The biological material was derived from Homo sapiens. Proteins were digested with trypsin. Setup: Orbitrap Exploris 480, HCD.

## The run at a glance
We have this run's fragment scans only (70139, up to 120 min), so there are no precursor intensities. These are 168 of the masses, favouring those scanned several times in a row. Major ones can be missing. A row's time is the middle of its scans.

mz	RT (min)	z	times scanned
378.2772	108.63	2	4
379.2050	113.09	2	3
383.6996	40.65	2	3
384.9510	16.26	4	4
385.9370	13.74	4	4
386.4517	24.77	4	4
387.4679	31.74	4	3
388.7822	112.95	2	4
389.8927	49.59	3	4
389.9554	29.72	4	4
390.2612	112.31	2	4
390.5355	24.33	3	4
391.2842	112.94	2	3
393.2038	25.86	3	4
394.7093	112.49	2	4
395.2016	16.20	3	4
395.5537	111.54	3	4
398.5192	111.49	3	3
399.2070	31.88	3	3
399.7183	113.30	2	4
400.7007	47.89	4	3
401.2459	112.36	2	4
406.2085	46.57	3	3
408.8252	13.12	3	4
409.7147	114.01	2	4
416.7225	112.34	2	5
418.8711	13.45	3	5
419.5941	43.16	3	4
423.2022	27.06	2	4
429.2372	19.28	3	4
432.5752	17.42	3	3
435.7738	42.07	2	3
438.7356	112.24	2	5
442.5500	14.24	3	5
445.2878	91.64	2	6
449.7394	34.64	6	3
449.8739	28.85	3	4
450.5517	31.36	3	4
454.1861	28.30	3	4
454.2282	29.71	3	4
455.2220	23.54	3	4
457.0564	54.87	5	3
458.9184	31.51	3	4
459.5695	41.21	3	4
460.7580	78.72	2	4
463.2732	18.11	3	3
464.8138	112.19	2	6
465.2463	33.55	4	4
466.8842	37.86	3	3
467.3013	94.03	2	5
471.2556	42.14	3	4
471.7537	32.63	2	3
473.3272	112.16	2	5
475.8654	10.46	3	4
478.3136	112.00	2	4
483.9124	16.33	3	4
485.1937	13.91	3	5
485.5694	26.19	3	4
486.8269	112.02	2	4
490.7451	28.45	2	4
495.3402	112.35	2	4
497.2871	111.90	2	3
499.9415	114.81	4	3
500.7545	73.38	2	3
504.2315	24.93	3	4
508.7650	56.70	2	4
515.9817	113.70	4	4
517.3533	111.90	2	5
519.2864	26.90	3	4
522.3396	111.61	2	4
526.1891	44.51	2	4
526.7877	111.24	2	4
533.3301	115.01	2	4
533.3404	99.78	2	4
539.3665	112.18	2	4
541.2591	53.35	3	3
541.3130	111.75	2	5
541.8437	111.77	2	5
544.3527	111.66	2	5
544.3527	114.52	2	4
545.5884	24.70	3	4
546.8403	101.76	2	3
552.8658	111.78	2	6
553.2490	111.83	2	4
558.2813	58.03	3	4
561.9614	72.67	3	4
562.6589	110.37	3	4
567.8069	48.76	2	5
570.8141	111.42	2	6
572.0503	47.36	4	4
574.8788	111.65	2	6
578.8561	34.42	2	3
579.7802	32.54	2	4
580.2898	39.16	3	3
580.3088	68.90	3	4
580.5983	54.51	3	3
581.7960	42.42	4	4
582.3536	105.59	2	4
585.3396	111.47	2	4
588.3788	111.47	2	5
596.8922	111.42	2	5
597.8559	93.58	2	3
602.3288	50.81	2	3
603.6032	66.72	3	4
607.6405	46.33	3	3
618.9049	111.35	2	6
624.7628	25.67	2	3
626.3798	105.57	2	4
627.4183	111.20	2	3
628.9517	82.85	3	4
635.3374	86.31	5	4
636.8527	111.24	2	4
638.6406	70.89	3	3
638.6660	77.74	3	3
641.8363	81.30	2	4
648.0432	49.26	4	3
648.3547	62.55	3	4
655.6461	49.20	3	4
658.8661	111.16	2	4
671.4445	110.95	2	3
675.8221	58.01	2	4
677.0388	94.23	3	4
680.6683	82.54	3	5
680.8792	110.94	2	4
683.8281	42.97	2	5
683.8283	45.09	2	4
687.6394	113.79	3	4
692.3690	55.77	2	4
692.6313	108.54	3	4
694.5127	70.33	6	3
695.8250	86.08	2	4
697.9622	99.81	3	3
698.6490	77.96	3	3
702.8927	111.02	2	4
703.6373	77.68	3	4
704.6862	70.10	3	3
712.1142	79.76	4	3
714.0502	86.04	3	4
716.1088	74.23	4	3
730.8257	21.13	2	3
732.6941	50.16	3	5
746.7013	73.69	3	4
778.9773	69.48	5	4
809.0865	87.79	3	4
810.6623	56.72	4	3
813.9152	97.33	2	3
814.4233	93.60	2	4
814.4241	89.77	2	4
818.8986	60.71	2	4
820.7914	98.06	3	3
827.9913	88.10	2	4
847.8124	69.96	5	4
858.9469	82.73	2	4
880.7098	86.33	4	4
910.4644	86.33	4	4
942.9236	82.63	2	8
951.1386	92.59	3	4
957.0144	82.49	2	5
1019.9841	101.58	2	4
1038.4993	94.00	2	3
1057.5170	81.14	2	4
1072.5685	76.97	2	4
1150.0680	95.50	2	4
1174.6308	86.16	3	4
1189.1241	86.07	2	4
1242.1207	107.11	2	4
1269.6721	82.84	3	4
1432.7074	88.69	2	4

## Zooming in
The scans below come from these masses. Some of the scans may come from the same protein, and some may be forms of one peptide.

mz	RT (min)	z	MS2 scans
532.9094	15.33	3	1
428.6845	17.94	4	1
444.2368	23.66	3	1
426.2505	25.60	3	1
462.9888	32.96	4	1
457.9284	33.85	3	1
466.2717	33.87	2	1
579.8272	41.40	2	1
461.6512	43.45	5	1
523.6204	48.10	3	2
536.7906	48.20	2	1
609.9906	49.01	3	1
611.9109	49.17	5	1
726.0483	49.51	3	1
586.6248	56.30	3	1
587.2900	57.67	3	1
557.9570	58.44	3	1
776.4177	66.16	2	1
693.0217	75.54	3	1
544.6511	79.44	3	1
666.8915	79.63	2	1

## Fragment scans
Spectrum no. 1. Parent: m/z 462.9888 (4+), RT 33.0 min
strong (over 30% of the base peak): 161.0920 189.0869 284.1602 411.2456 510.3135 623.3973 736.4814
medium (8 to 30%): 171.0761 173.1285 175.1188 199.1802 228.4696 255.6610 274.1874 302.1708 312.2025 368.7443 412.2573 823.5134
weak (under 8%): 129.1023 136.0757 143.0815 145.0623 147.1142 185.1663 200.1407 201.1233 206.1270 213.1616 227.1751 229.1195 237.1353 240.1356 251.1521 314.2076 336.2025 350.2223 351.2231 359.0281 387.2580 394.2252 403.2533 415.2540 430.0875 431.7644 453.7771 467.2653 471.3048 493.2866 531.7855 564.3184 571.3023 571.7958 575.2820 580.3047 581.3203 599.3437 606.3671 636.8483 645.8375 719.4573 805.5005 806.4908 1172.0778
Top hit: none found
Seems to contain ions of: TSLIVHVR (2+, m/z 462.79): y1 175.1188, b2 189.0869, y2 274.1874, b3 302.1708, y3 411.2456, b4 415.2540, y4 510.3135, y5 623.3973, y6 736.4814, y7 823.5134

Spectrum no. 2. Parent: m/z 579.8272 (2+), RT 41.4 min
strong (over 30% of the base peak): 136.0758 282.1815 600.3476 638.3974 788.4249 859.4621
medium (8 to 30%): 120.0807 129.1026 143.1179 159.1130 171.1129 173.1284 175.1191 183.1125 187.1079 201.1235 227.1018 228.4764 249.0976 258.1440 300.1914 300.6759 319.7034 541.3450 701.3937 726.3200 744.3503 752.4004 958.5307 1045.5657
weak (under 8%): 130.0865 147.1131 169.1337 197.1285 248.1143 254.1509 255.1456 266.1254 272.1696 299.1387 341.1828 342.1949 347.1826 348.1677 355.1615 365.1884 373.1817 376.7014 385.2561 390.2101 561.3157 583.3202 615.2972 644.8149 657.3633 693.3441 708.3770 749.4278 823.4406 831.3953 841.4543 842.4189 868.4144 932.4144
Top hit: LSVASTPISQR, probability 99%
Source protein: Nucleolar and spindle-associated protein 1 (NUSAP1, Q9BXS6)
Fragment ions:
  143.1179 int(VA-CO)
  159.1130 int(SV-CO)
  171.1129 int(VA)
  173.1284 a2
  175.1191 y1
  183.1125 b2-H2O
  187.1079 int(SV)
  201.1235 b2
  258.1440 int(SVA)
  282.1815 b3-H2O
  300.1914 b3
  300.6759 y5²⁺
  342.1949 y6-H2O²⁺
  373.1817 y3-NH3
  390.2101 y3
  583.3202 y5-NH3
  600.3476 y5
  701.3937 y6
  788.4249 y7
  841.4543 y8-H2O
  859.4621 y8
  958.5307 y9
  1045.5657 y10

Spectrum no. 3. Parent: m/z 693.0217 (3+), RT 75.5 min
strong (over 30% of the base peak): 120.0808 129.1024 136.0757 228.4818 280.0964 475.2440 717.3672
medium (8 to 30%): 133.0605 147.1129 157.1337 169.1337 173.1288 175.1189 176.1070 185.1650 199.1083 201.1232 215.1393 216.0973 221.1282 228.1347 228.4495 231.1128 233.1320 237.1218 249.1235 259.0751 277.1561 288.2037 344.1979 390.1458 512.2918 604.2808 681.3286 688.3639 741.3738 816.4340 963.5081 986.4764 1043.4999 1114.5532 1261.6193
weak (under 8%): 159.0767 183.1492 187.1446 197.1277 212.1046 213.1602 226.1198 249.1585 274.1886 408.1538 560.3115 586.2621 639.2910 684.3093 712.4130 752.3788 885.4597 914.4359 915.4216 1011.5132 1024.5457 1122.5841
Top hit: KFPIEQQDGAFVLEGWGR, probability 90%
Source protein: Non-receptor tyrosine-protein kinase TYK2 (TYK2, P29597)
Fragment ions:
  120.0808 imm(F)
  175.1189 y1
  475.2440 y4
  586.2621 y5-H2O
  604.2808 y5
  717.3672 y6
  816.4340 y7
  963.5081 y8
  986.4764 b8
  1043.4999 b9
  1114.5532 b10
  1261.6193 b11

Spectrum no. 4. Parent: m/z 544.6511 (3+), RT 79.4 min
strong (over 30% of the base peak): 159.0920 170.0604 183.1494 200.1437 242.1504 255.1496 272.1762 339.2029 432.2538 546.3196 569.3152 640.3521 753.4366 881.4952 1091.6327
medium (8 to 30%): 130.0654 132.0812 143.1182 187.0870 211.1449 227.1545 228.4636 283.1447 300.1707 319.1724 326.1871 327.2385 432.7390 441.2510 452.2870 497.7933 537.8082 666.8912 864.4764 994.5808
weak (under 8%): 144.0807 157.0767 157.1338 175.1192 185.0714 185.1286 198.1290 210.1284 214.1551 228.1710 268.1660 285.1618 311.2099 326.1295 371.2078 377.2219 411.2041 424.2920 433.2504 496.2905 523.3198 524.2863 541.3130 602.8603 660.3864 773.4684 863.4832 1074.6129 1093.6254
Top hit: WLAGLPLQLAHLGSR, probability 99%
Source protein: Testis-expressed protein 10 (TEX10, Q9NXF1)
Fragment ions:
  157.1338 int(LA-CO)
  159.0920 imm(W)
  175.1192 y1
  183.1494 int(LP-CO)
  185.1286 int(LA)
  211.1449 int(LP)
  214.1551 int(LQ-CO)
  242.1504 int(LQ)
  268.1660 int(GLP)
  272.1762 a2
  285.1618 y5²⁺
  300.1707 b2
  319.1724 y3
  339.2029 int(PLQ)
  371.2078 b3
  377.2219 y7²⁺
  432.2538 y4
  432.7390 y8-NH3²⁺
  441.2510 y8²⁺
  452.2870 int(LPLQ)
  497.7933 y9²⁺
  523.3198 int(PLQLA)
  537.8082 y10-NH3²⁺
  541.3130 b5
  546.3196 y10²⁺
  569.3152 y5
  602.8603 y11²⁺
  640.3521 y6
  660.3864 int(PLQLAH)
  666.8912 y13²⁺
  753.4366 y7
  863.4832 y8-H2O
  864.4764 y8-NH3
  881.4952 y8
  994.5808 y9
  1074.6129 y10-NH3
  1091.6327 y10

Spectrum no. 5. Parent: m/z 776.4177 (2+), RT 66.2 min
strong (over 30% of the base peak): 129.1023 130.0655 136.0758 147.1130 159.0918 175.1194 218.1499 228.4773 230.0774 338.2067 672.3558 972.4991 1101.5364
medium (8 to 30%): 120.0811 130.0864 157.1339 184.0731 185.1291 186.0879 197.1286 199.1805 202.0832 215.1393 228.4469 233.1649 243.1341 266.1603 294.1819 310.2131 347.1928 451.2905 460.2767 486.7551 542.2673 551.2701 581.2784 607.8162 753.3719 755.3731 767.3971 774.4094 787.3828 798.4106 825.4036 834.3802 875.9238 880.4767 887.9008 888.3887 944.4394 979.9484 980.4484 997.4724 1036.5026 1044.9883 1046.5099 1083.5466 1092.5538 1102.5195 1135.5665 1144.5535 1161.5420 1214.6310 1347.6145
Top hit: (-17.03)-QLILEGKDPDLEAK, probability 99%
Source protein: Probable ATP-dependent RNA helicase DDX49 (DDX49, Q9Y6V7)
Fragment ions:
  129.1023 y1-H2O
  130.0864 y1-NH3
  147.1130 y1
  197.1286 a2
  215.1393 int(LE-CO)
  218.1499 y2
  243.1341 int(LE)
  310.2131 a3
  338.2067 b3
  347.1928 y3
  451.2905 b4
  460.2767 y4
  486.7551 y9²⁺
  542.2673 y10-H2O²⁺
  551.2701 y10²⁺
  607.8162 y11²⁺
  672.3558 y6
  787.3828 y7
  880.4767 b8
  972.4991 y9
  1092.5538 b10
  1101.5364 y10
  1214.6310 y11

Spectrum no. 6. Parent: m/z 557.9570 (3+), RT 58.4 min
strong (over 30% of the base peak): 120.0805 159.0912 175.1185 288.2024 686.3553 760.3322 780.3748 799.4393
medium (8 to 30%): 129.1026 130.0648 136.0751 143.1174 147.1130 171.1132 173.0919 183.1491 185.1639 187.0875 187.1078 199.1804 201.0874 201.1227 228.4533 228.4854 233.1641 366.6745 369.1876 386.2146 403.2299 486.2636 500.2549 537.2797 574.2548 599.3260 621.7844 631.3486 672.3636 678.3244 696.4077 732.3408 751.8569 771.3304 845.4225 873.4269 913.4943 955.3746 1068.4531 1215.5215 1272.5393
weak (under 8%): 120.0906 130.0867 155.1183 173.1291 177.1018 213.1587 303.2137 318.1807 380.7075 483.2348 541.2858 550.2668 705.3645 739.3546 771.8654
Top hit: DRSQSWILSVNPNR, probability 99%
Source protein: Testis-expressed protein 10 (TEX10, Q9NXF1)
Fragment ions:
  159.0912 imm(W)
  175.1185 y1
  369.1876 y3-NH3
  386.2146 y3
  483.2348 y4-NH3
  500.2549 y4
  537.2797 b9²⁺
  541.2858 y9-NH3²⁺
  574.2548 b5
  599.3260 y5
  686.3553 y6
  732.3408 a6
  760.3322 b6
  799.4393 y7
  845.4225 a7
  873.4269 b7

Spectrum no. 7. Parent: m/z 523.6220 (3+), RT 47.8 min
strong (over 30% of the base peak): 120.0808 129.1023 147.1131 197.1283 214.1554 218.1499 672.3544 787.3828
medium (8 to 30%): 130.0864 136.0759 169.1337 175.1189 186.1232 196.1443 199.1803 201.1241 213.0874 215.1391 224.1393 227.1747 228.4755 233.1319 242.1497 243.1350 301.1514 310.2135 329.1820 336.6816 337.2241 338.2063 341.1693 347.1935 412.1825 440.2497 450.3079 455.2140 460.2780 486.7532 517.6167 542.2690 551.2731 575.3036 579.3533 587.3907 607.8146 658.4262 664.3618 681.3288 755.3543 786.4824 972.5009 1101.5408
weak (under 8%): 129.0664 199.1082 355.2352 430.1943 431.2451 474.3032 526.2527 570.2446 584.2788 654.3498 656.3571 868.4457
Relative to scan 5, this peptide measures about 17.02 Da heavier. Shared peaks include scan 5's y4, y6, y7, y9, y9²⁺, y10, y10²⁺ and y11²⁺. Moved by the same mass: that scan's b3 to 355.2352.
Top hit: QLILEGKDPDLEAK, probability 99%
Source protein: Probable ATP-dependent RNA helicase DDX49 (DDX49, Q9Y6V7)
Fragment ions:
  129.1023 y1-H2O
  130.0864 y1-NH3
  147.1131 y1
  186.1232 int(GK)
  199.1803 int(LI-CO)
  201.1241 y2-NH3
  213.0874 int(DP)
  214.1554 a2
  215.1391 int(LE-CO)
  218.1499 y2
  224.1393 b2-H2O
  227.1747 int(LI)
  242.1497 b2
  243.1350 int(LE)
  301.1514 int(GKD)
  329.1820 y3-H2O
  336.6816 y6²⁺
  337.2241 b3-H2O
  338.2063 b3-NH3
  347.1935 y3
  355.2352 b3
  430.1943 int(EGKD)
  440.2497 b8-H2O²⁺
  450.3079 b4-H2O
  455.2140 int(PDLE)
  460.2780 y4
  486.7532 y9²⁺
  517.6167 precursor-H2O³⁺
  526.2527 int(PDLEA)
  542.2690 y10-H2O²⁺
  551.2731 y10²⁺
  575.3036 y5
  579.3533 b5-H2O
  607.8146 y11²⁺
  654.3498 y6-H2O
  664.3618 y12²⁺
  672.3544 y6
  787.3828 y7
  972.5009 y9
  1101.5408 y10

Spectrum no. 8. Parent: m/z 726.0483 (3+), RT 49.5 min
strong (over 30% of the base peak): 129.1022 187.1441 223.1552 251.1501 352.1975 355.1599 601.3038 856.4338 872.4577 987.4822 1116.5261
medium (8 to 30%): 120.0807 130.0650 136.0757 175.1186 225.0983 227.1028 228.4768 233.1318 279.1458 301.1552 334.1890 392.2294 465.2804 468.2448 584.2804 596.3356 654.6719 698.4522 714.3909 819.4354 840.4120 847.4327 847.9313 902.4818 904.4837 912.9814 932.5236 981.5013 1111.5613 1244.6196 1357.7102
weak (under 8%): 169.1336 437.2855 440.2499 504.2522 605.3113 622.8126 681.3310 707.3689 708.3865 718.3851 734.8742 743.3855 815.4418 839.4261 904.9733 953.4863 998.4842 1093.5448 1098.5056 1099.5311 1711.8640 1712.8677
Top hit: TIHLPEQLKEDGTLPTNNR, probability 99%
Source protein: Testis-expressed protein 10 (TEX10, Q9NXF1)
Fragment ions:
  175.1186 y1
  187.1441 a2
  223.1552 int(IH-CO)
  227.1028 int(PE)
  251.1501 int(IH)
  301.1552 y5²⁺
  334.1890 b3-H2O
  352.1975 b3
  355.1599 int(PEQ)
  437.2855 a4
  465.2804 b4
  468.2448 int(LPEQ)
  504.2522 y4
  584.2804 y5-NH3
  596.3356 int(PEQLK)
  601.3038 y5
  622.8126 y11²⁺
  654.6719 y17³⁺
  714.3909 y6
  734.8742 y13-NH3²⁺
  743.3855 y13²⁺
  815.4418 y7
  819.4354 b7
  847.4327 y15-H2O²⁺
  847.9313 y15-NH3²⁺
  856.4338 y15²⁺
  872.4577 y8
  912.9814 y16²⁺
  932.5236 b8
  981.5013 y17²⁺
  987.4822 y9
  1098.5056 y10-H2O
  1116.5261 y10
  1244.6196 y11
  1357.7102 y12
  1711.8640 y15
  1712.8677 y15 M+1

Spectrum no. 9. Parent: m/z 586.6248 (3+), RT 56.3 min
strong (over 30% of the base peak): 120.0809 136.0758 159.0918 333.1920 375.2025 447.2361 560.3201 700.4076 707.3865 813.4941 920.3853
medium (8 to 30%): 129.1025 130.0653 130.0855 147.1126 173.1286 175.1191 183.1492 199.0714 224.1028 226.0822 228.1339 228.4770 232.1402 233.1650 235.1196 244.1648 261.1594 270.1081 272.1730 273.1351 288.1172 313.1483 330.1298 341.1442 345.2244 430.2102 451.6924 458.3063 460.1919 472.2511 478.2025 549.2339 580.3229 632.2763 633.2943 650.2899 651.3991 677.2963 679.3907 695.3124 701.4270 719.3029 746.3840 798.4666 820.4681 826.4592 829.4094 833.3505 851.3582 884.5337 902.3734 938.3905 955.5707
Top hit: ENPHATSNSIFINWK, probability 99%
Source protein: Testis-expressed protein 10 (TEX10, Q9NXF1)
Fragment ions:
  120.0809 imm(F)
  129.1025 y1-H2O
  130.0855 y1-NH3
  147.1126 y1
  159.0918 imm(W)
  226.0822 b2-H2O
  228.1339 int(IN)
  233.1650 int(IF-CO)
  235.1196 int(PH)
  261.1594 int(IF)
  313.1483 a3
  333.1920 y2
  341.1442 b3
  375.2025 int(FIN)
  430.2102 y3-NH3
  447.2361 y3
  460.1919 b4-H2O
  478.2025 b4
  549.2339 b5
  560.3201 y4
  632.2763 b6-H2O
  650.2899 b6
  707.3865 y5
  719.3029 b7-H2O
  820.4681 y6
  833.3505 b8-H2O
  851.3582 b8
  920.3853 b9-H2O
  938.3905 b9
Probable co-eluting peptide: ESAAINQILGR (2+, m/z 586.32): y1 175.1191, y2 232.1402, b3 288.1172, y3 345.2244, y4 458.3063, y6 700.4076, y7 813.4941, y8 884.5337, y9 955.5707

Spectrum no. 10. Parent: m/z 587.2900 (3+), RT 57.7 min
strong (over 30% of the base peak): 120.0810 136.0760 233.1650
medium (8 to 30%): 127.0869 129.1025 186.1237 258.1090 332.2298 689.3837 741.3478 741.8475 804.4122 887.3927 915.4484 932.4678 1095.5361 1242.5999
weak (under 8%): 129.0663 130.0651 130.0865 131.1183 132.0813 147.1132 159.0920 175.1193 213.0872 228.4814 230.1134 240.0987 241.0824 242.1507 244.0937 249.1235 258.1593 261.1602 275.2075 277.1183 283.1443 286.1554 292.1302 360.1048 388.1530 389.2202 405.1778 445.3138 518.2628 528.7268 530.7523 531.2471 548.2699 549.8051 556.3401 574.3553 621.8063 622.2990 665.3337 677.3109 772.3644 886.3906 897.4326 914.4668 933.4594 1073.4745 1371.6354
Top hit: FLQEFYQDDELGKK, probability 99%
Source protein: DNA replication licensing factor MCM7 (MCM7, P33993)
Fragment ions:
  120.0810 imm(F)
  129.1025 y1-H2O
  130.0865 y1-NH3
  136.0760 imm(Y)
  147.1132 y1
  186.1237 int(GK)
  230.1134 int(QE-CO)
  233.1650 a2
  240.0987 int(QE-H2O)
  242.1507 int(LQ)
  244.0937 int(QD)
  249.1235 int(EF-CO)
  258.1090 int(QE)
  261.1602 b2
  275.2075 y2
  277.1183 int(EF)
  292.1302 int(YQ)
  332.2298 y3
  360.1048 int(DDE)
  389.2202 b3
  405.1778 int(QEF)
  445.3138 y4
  518.2628 b4
  548.2699 y9²⁺
  556.3401 y5-H2O
  574.3553 y5
  621.8063 y10²⁺
  665.3337 b5
  689.3837 y6
  741.3478 y12-H2O²⁺
  741.8475 y12-NH3²⁺
  804.4122 y7
  914.4668 y8-H2O
  915.4484 y8-NH3
  932.4678 y8
  1095.5361 y9
  1242.5999 y10
  1371.6354 y11

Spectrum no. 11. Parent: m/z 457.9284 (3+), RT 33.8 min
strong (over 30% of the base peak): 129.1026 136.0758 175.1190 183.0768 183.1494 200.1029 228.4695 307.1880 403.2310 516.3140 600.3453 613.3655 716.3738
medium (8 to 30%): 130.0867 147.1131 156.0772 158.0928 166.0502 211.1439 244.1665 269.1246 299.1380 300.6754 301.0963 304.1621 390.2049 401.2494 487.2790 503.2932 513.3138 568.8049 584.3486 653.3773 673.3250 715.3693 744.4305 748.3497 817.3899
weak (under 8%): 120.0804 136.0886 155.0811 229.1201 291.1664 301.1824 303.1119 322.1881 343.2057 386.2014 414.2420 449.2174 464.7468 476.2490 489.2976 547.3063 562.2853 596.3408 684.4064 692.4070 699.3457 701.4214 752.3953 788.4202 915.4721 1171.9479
Relative to scan 2, the neutral mass is about 213.12 Da heavier. Recurring here: that scan's y1, y3, y5, y5²⁺ and y7. Moved by the same mass: scan 2's b2 to 414.2420 (b4 here), b3 to 513.3138 (b5 here).
Top hit: GRLSVASTPISQR, probability 99%
Source protein: Nucleolar and spindle-associated protein 1 (NUSAP1, Q9BXS6)
Fragment ions:
  158.0928 y1-NH3
  175.1190 y1
  300.6754 y5²⁺
  386.2014 y7-NH3²⁺
  390.2049 y3
  414.2420 b4
  503.2932 y4
  513.3138 b5
  584.3486 b6
  600.3453 y5
  653.3773 b7-H2O
  788.4202 y7

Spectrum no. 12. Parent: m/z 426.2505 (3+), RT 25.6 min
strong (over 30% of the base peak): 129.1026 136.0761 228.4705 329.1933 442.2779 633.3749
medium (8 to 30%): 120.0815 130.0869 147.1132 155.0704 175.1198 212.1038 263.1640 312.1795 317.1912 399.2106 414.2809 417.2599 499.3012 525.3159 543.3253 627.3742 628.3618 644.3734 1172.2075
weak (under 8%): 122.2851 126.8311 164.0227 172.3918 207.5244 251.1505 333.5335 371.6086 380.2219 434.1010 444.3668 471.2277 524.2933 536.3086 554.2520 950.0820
Top hit: RTAITTPNFKK, probability 99%
Source protein: Nucleolar and spindle-associated protein 1 (NUSAP1, Q9BXS6)
Fragment ions:
  120.0815 imm(F)
  129.1026 y1-H2O
  130.0869 y1-NH3
  147.1132 y1
  263.1640 b5-H2O²⁺
  317.1912 y5²⁺
  329.1933 b3
  414.2809 a4
  442.2779 b4
  525.3159 b5-H2O
  543.3253 b5
  633.3749 y5
  644.3734 b6

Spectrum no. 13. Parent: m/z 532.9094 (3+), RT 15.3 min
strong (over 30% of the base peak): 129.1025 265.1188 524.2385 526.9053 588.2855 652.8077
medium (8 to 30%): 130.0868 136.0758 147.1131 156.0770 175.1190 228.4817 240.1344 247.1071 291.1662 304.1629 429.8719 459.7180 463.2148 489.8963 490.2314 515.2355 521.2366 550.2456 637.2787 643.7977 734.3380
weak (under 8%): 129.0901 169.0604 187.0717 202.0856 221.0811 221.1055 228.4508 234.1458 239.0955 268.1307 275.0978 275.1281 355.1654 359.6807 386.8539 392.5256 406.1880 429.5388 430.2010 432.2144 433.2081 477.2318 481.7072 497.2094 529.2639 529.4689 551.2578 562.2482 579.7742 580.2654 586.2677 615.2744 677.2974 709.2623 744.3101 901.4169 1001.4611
Top hit: EYEKEAEREEER, probability 99%
Source protein: RNA-binding protein 25 (RBM25, P49756)
Fragment ions:
  136.0758 imm(Y)
  175.1190 y1
  265.1188 a2
  304.1629 y2
  359.6807 y5²⁺
  392.5256 y9³⁺
  433.2081 y3
  459.7180 y7²⁺
  489.8963 y11³⁺
  490.2314 y11³⁺ M+1
  515.2355 y8-H2O²⁺
  524.2385 y8²⁺
  526.9053 precursor-H2O³⁺
  550.2456 b4
  562.2482 y4
  579.7742 y9-NH3²⁺
  588.2855 y9²⁺
  643.7977 y10-H2O²⁺
  652.8077 y10²⁺
  734.3380 y11²⁺

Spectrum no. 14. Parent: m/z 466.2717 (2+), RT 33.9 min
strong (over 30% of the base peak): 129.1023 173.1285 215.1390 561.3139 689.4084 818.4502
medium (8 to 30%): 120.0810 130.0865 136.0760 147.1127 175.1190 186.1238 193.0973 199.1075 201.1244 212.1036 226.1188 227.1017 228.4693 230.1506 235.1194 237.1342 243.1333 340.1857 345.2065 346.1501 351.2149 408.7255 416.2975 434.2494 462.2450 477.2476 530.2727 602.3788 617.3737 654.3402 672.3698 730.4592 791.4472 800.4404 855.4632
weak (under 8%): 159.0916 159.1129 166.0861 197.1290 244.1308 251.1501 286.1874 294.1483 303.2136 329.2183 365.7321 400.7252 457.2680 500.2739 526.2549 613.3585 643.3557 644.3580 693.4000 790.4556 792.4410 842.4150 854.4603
Top hit: LESWLRK, probability 99%
Source protein: Testis-expressed protein 10 (TEX10, Q9NXF1) (or a close relative)
Fragment ions:
  129.1023 y1-H2O
  130.0865 y1-NH3
  147.1127 y1
  159.0916 imm(W)
  215.1390 a2
  243.1333 b2
  286.1874 y2-NH3
  303.2136 y2
  345.2065 y5²⁺
  400.7252 y6-H2O²⁺
  416.2975 y3
  457.2680 precursor-H2O²⁺
  602.3788 y4
  689.4084 y5
  800.4404 y6-H2O
  818.4502 y6
Probable co-eluting peptide: HPELADKNVPNLHVM(+15.99)K (4+, m/z 465.25): b2 235.1194, y2 294.1483, b4 477.2476, y4 530.2727, y5 643.3557, y7 854.4603

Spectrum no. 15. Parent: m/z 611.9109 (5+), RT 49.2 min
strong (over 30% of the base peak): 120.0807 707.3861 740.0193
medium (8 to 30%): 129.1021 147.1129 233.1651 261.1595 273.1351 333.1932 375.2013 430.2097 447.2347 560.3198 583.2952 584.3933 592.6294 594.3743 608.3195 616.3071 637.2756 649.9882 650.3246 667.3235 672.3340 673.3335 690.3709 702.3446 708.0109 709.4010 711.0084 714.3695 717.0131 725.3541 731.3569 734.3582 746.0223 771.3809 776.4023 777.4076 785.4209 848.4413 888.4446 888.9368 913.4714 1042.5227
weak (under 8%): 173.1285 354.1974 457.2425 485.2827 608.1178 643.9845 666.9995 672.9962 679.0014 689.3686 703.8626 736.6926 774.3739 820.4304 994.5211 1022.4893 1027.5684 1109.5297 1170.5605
Relative to scan 9, this peptide measures about 1297.67 Da heavier. Shared peaks include scan 9's y1, y2, y3, y4 and y5.
Top hit: LRESEGLQEQKENPHATSNSIFINWK, probability 99%
Source protein: Testis-expressed protein 10 (TEX10, Q9NXF1)
Fragment ions:
  120.0807 imm(F)
  129.1021 y1-H2O
  147.1129 y1
  233.1651 int(IF-CO)
  261.1595 int(IF)
  333.1932 y2
  354.1974 y5²⁺
  375.2013 int(FIN)
  430.2097 y3-NH3
  447.2347 y3
  457.2425 b8²⁺
  560.3198 y4
  592.6294 b15³⁺
  616.3071 b16³⁺
  649.9882 b17³⁺
  650.3246 b17³⁺ M+1
  672.3340 b6
  679.0014 b18³⁺
  690.3709 y5-NH3
  707.3861 y5
  714.3695 b12²⁺
  717.0131 b19³⁺
  746.0223 b20³⁺
  771.3809 b13²⁺
  785.4209 b7
  888.4446 b15²⁺
  913.4714 b8
  1042.5227 b9
  1109.5297 b20-H2O²⁺
  1170.5605 b10

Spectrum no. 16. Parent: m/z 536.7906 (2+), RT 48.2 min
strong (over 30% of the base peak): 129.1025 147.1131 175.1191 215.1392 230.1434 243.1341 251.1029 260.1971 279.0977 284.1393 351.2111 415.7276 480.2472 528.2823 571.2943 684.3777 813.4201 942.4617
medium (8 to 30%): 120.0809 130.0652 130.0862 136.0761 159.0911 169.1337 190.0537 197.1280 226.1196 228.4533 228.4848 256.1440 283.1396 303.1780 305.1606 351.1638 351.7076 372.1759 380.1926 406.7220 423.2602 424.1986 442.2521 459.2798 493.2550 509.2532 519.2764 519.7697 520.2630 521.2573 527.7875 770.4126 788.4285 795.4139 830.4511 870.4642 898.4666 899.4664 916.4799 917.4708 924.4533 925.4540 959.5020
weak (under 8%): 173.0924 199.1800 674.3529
Top hit: ELEEIRQR, probability 55%; or IEEELRQR, probability 35%
Source protein: RNA-binding protein 25 (RBM25, P49756) (or a close relative), if the peptide is right
Fragment ions, taking the likeliest candidate:
  175.1191 y1
  215.1392 a2
  243.1341 b2
  303.1780 y2
  351.2111 y5²⁺
  372.1759 b3
  406.7220 y6-H2O²⁺
  415.7276 y6²⁺
  442.2521 y3-NH3
  459.2798 y3
  527.7875 precursor-H2O²⁺
  528.2823 precursor-NH3²⁺
  684.3777 y5-NH3
  770.4126 b6
  813.4201 y6-NH3
  830.4511 y6
  870.4642 a7
  898.4666 b7
  899.4664 b7 M+1

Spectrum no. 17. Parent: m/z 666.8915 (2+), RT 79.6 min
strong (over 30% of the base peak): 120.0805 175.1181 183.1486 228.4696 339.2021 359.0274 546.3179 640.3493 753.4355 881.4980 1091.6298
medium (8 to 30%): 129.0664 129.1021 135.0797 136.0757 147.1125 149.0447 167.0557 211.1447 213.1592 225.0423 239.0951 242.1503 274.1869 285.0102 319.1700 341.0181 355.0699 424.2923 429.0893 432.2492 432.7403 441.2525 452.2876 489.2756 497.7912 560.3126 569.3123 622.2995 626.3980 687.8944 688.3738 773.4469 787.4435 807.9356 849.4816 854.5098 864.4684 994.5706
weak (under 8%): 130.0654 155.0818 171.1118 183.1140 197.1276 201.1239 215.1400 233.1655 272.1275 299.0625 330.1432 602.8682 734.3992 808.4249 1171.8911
Relative to scan 4, this peptide measures about 299.16 Da lighter. Shared peaks include that scan's y7, y8, y8²⁺, y9, y9²⁺, y10, y10²⁺ and y11²⁺. Shifted by that mass: that scan's b5 to 242.1503 (b3 here).
Top hit: AGLPLQLAHLGSR, probability 99%
Source protein: Testis-expressed protein 10 (TEX10, Q9NXF1)
Fragment ions:
  129.0664 b2
  171.1118 int(GL)
  175.1181 y1
  183.1486 int(LP-CO)
  211.1447 int(LP)
  242.1503 b3
  319.1700 y3
  339.2021 b4
  424.2923 a5
  432.2492 y4
  432.7403 y8-NH3²⁺
  441.2525 y8²⁺
  452.2876 b5
  489.2756 y9-NH3²⁺
  497.7912 y9²⁺
  546.3179 y10²⁺
  569.3123 y5
  602.8682 y11²⁺
  640.3493 y6
  753.4355 y7
  864.4684 y8-NH3
  881.4980 y8
  994.5706 y9
  1091.6298 y10

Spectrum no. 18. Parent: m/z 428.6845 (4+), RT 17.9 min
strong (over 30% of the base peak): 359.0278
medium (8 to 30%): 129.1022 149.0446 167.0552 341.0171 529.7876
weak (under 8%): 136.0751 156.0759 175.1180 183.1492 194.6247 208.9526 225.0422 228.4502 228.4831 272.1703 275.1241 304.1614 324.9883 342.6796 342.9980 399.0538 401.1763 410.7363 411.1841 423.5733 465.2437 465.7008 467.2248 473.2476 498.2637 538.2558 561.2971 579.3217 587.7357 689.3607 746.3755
Top hit: RDREEDEEDAYER, probability 90%
Source protein: RNA-binding protein 25 (RBM25, P49756)
Fragment ions:
  136.0751 imm(Y)
  175.1180 y1
  304.1614 y2
  401.1763 b6²⁺
  465.7008 b7²⁺
  467.2248 y3
  538.2558 y4
  587.7357 b9²⁺

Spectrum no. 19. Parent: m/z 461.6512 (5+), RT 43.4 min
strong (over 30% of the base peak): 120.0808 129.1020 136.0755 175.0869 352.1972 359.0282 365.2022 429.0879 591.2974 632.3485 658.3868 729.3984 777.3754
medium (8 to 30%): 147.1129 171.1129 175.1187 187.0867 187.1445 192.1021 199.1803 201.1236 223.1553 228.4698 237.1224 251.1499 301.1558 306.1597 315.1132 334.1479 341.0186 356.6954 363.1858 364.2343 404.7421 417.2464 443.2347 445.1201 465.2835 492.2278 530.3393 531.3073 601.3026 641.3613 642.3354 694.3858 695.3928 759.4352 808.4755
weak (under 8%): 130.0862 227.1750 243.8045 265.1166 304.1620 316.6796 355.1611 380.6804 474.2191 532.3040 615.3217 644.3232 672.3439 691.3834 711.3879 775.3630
Compared with scan 8, the neutral mass is about 128.10 Da heavier. The peaks in common include scan 8's b3 and b4. Moved by the same mass, divided by the ion's charge: that scan's y4 to 632.3485 (y5 here), y5 to 729.3984 (y6 here), y5²⁺ to 365.2022 (y6²⁺ here).
Top hit: TIHLPEQLKEDGTLPTNNRK, probability 90%
Source protein: Testis-expressed protein 10 (TEX10, Q9NXF1)
Fragment ions:
  129.1020 y1-H2O
  130.0862 y1-NH3
  147.1129 y1
  187.1445 a2
  243.8045 y6³⁺
  316.6796 y5²⁺
  352.1972 b3
  355.1611 int(PEQ)
  356.6954 y6-NH3²⁺
  364.2343 int(IHL)
  365.2022 y6²⁺
  465.2835 b4
  531.3073 y4
  615.3217 y5-NH3
  632.3485 y5
  644.3232 b11-NH3²⁺
  672.3439 b12-H2O²⁺
  691.3834 b6
  711.3879 y6-H2O
  729.3984 y6

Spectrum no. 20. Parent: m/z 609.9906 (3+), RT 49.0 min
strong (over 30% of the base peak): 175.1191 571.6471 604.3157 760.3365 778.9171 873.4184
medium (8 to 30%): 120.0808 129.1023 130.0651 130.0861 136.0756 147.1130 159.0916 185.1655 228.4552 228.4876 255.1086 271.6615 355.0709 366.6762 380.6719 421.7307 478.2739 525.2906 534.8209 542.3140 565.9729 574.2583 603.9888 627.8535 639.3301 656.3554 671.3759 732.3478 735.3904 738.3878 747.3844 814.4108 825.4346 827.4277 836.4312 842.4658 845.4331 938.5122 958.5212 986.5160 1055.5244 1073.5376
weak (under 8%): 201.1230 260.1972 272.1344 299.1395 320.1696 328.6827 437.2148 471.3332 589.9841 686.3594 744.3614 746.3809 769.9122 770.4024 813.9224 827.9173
Compared with scan 6, the neutral mass is about 156.10 Da heavier. Shared peaks include that scan's b5, b6, b7 and y1. Moved by the same mass: that scan's y3 to 542.3140 (y4 here), y4 to 656.3554 (y5 here), y6 to 842.4658 (y7 here).
Top hit: DRSQSWILSVNPNRR, probability 99%
Source protein: Testis-expressed protein 10 (TEX10, Q9NXF1)
Fragment ions:
  159.0916 imm(W)
  175.1191 y1
  201.1230 int(LS)
  255.1086 b2-NH3
  271.6615 y4²⁺
  272.1344 b2
  320.1696 y5-NH3²⁺
  328.6827 y5²⁺
  380.6719 b6²⁺
  421.7307 y7²⁺
  437.2148 b7²⁺
  478.2739 y8²⁺
  525.2906 y4-NH3
  534.8209 y9²⁺
  542.3140 y4
  571.6471 y14³⁺
  574.2583 b5
  603.9888 precursor-H2O³⁺
  604.3157 precursor-NH3³⁺
  627.8535 y10²⁺
  639.3301 y5-NH3
  656.3554 y5
  671.3759 y11²⁺
  735.3904 y12²⁺
  760.3365 b6
  769.9122 y13-H2O²⁺
  770.4024 y13-NH3²⁺
  778.9171 y13²⁺
  825.4346 y7-NH3
  827.4277 b14²⁺
  842.4658 y7
  873.4184 b7
  938.5122 y8-NH3
  986.5160 b8
  1055.5244 b9-H2O
  1073.5376 b9

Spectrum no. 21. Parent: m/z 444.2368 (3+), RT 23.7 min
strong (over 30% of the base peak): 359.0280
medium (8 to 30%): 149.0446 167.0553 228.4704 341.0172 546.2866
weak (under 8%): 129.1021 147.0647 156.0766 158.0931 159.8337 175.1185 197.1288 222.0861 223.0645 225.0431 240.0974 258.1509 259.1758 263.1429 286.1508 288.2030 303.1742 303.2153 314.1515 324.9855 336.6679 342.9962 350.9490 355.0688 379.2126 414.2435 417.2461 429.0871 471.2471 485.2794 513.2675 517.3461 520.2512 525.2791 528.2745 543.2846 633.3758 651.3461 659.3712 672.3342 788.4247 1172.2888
Top hit: REKEELEEIR, probability 99%
Source protein: RNA-binding protein 25 (RBM25, P49756)
Fragment ions:
  158.0931 y1-NH3
  175.1185 y1
  263.1429 b4-H2O²⁺
  286.1508 b2
  288.2030 y2
  336.6679 b5²⁺
  414.2435 b3
  417.2461 y3
  525.2791 b4-H2O
  528.2745 y4-H2O
  543.2846 b4
  546.2866 y4
  659.3712 y5
  672.3342 b5
  788.4247 y6

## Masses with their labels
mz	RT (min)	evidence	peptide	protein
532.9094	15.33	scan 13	EYEKEAEREEER	RBM25
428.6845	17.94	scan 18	RDREEDEEDAYER	RBM25
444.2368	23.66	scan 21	REKEELEEIR	RBM25
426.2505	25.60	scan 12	RTAITTPNFKK	NUSAP1
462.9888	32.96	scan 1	unlabelled	-
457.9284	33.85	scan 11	GRLSVASTPISQR	NUSAP1
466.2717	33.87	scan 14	LESWLRK	TEX10 (or a close relative)
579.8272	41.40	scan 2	LSVASTPISQR	NUSAP1
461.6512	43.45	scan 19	TIHLPEQLKEDGTLPTNNRK	TEX10
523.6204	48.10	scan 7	QLILEGKDPDLEAK	DDX49
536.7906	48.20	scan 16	ELEEIRQR (uncertain)	RBM25 (or a close relative), if the peptide is right
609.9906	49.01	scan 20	DRSQSWILSVNPNRR	TEX10
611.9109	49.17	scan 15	LRESEGLQEQKENPHATSNSIFINWK	TEX10
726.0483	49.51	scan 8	TIHLPEQLKEDGTLPTNNR	TEX10
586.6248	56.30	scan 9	ENPHATSNSIFINWK	TEX10
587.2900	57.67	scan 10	FLQEFYQDDELGKK	MCM7
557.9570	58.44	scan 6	DRSQSWILSVNPNR	TEX10
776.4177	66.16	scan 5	(-17.03)-QLILEGKDPDLEAK	DDX49
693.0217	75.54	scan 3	KFPIEQQDGAFVLEGWGR	TYK2
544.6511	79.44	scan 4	WLAGLPLQLAHLGSR	TEX10
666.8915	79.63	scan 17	AGLPLQLAHLGSR	TEX10

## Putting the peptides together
- Scans 2, 11 and 12: 3 peptides of Nucleolar and spindle-associated protein 1 (NUSAP1, Q9BXS6). These scans cover residues 177-187 and 237-249 of its 441 residues.
- Scans 4, 6, 8, 9, 14, 15, 17, 19 and 20: 9 peptides of Testis-expressed protein 10 (TEX10, Q9NXF1). These scans cover residues 37-56, 203-217, 245-270, 379-385 and 551-565 of its 929 residues. 1 of the peptides could also come from a close relative.
- Scans 13, 18 and 21: 3 peptides of RNA-binding protein 25 (RBM25, P49756). These scans cover residues 431-443, 474-485 and 538-547 of its 843 residues. Scan 16 may belong here too.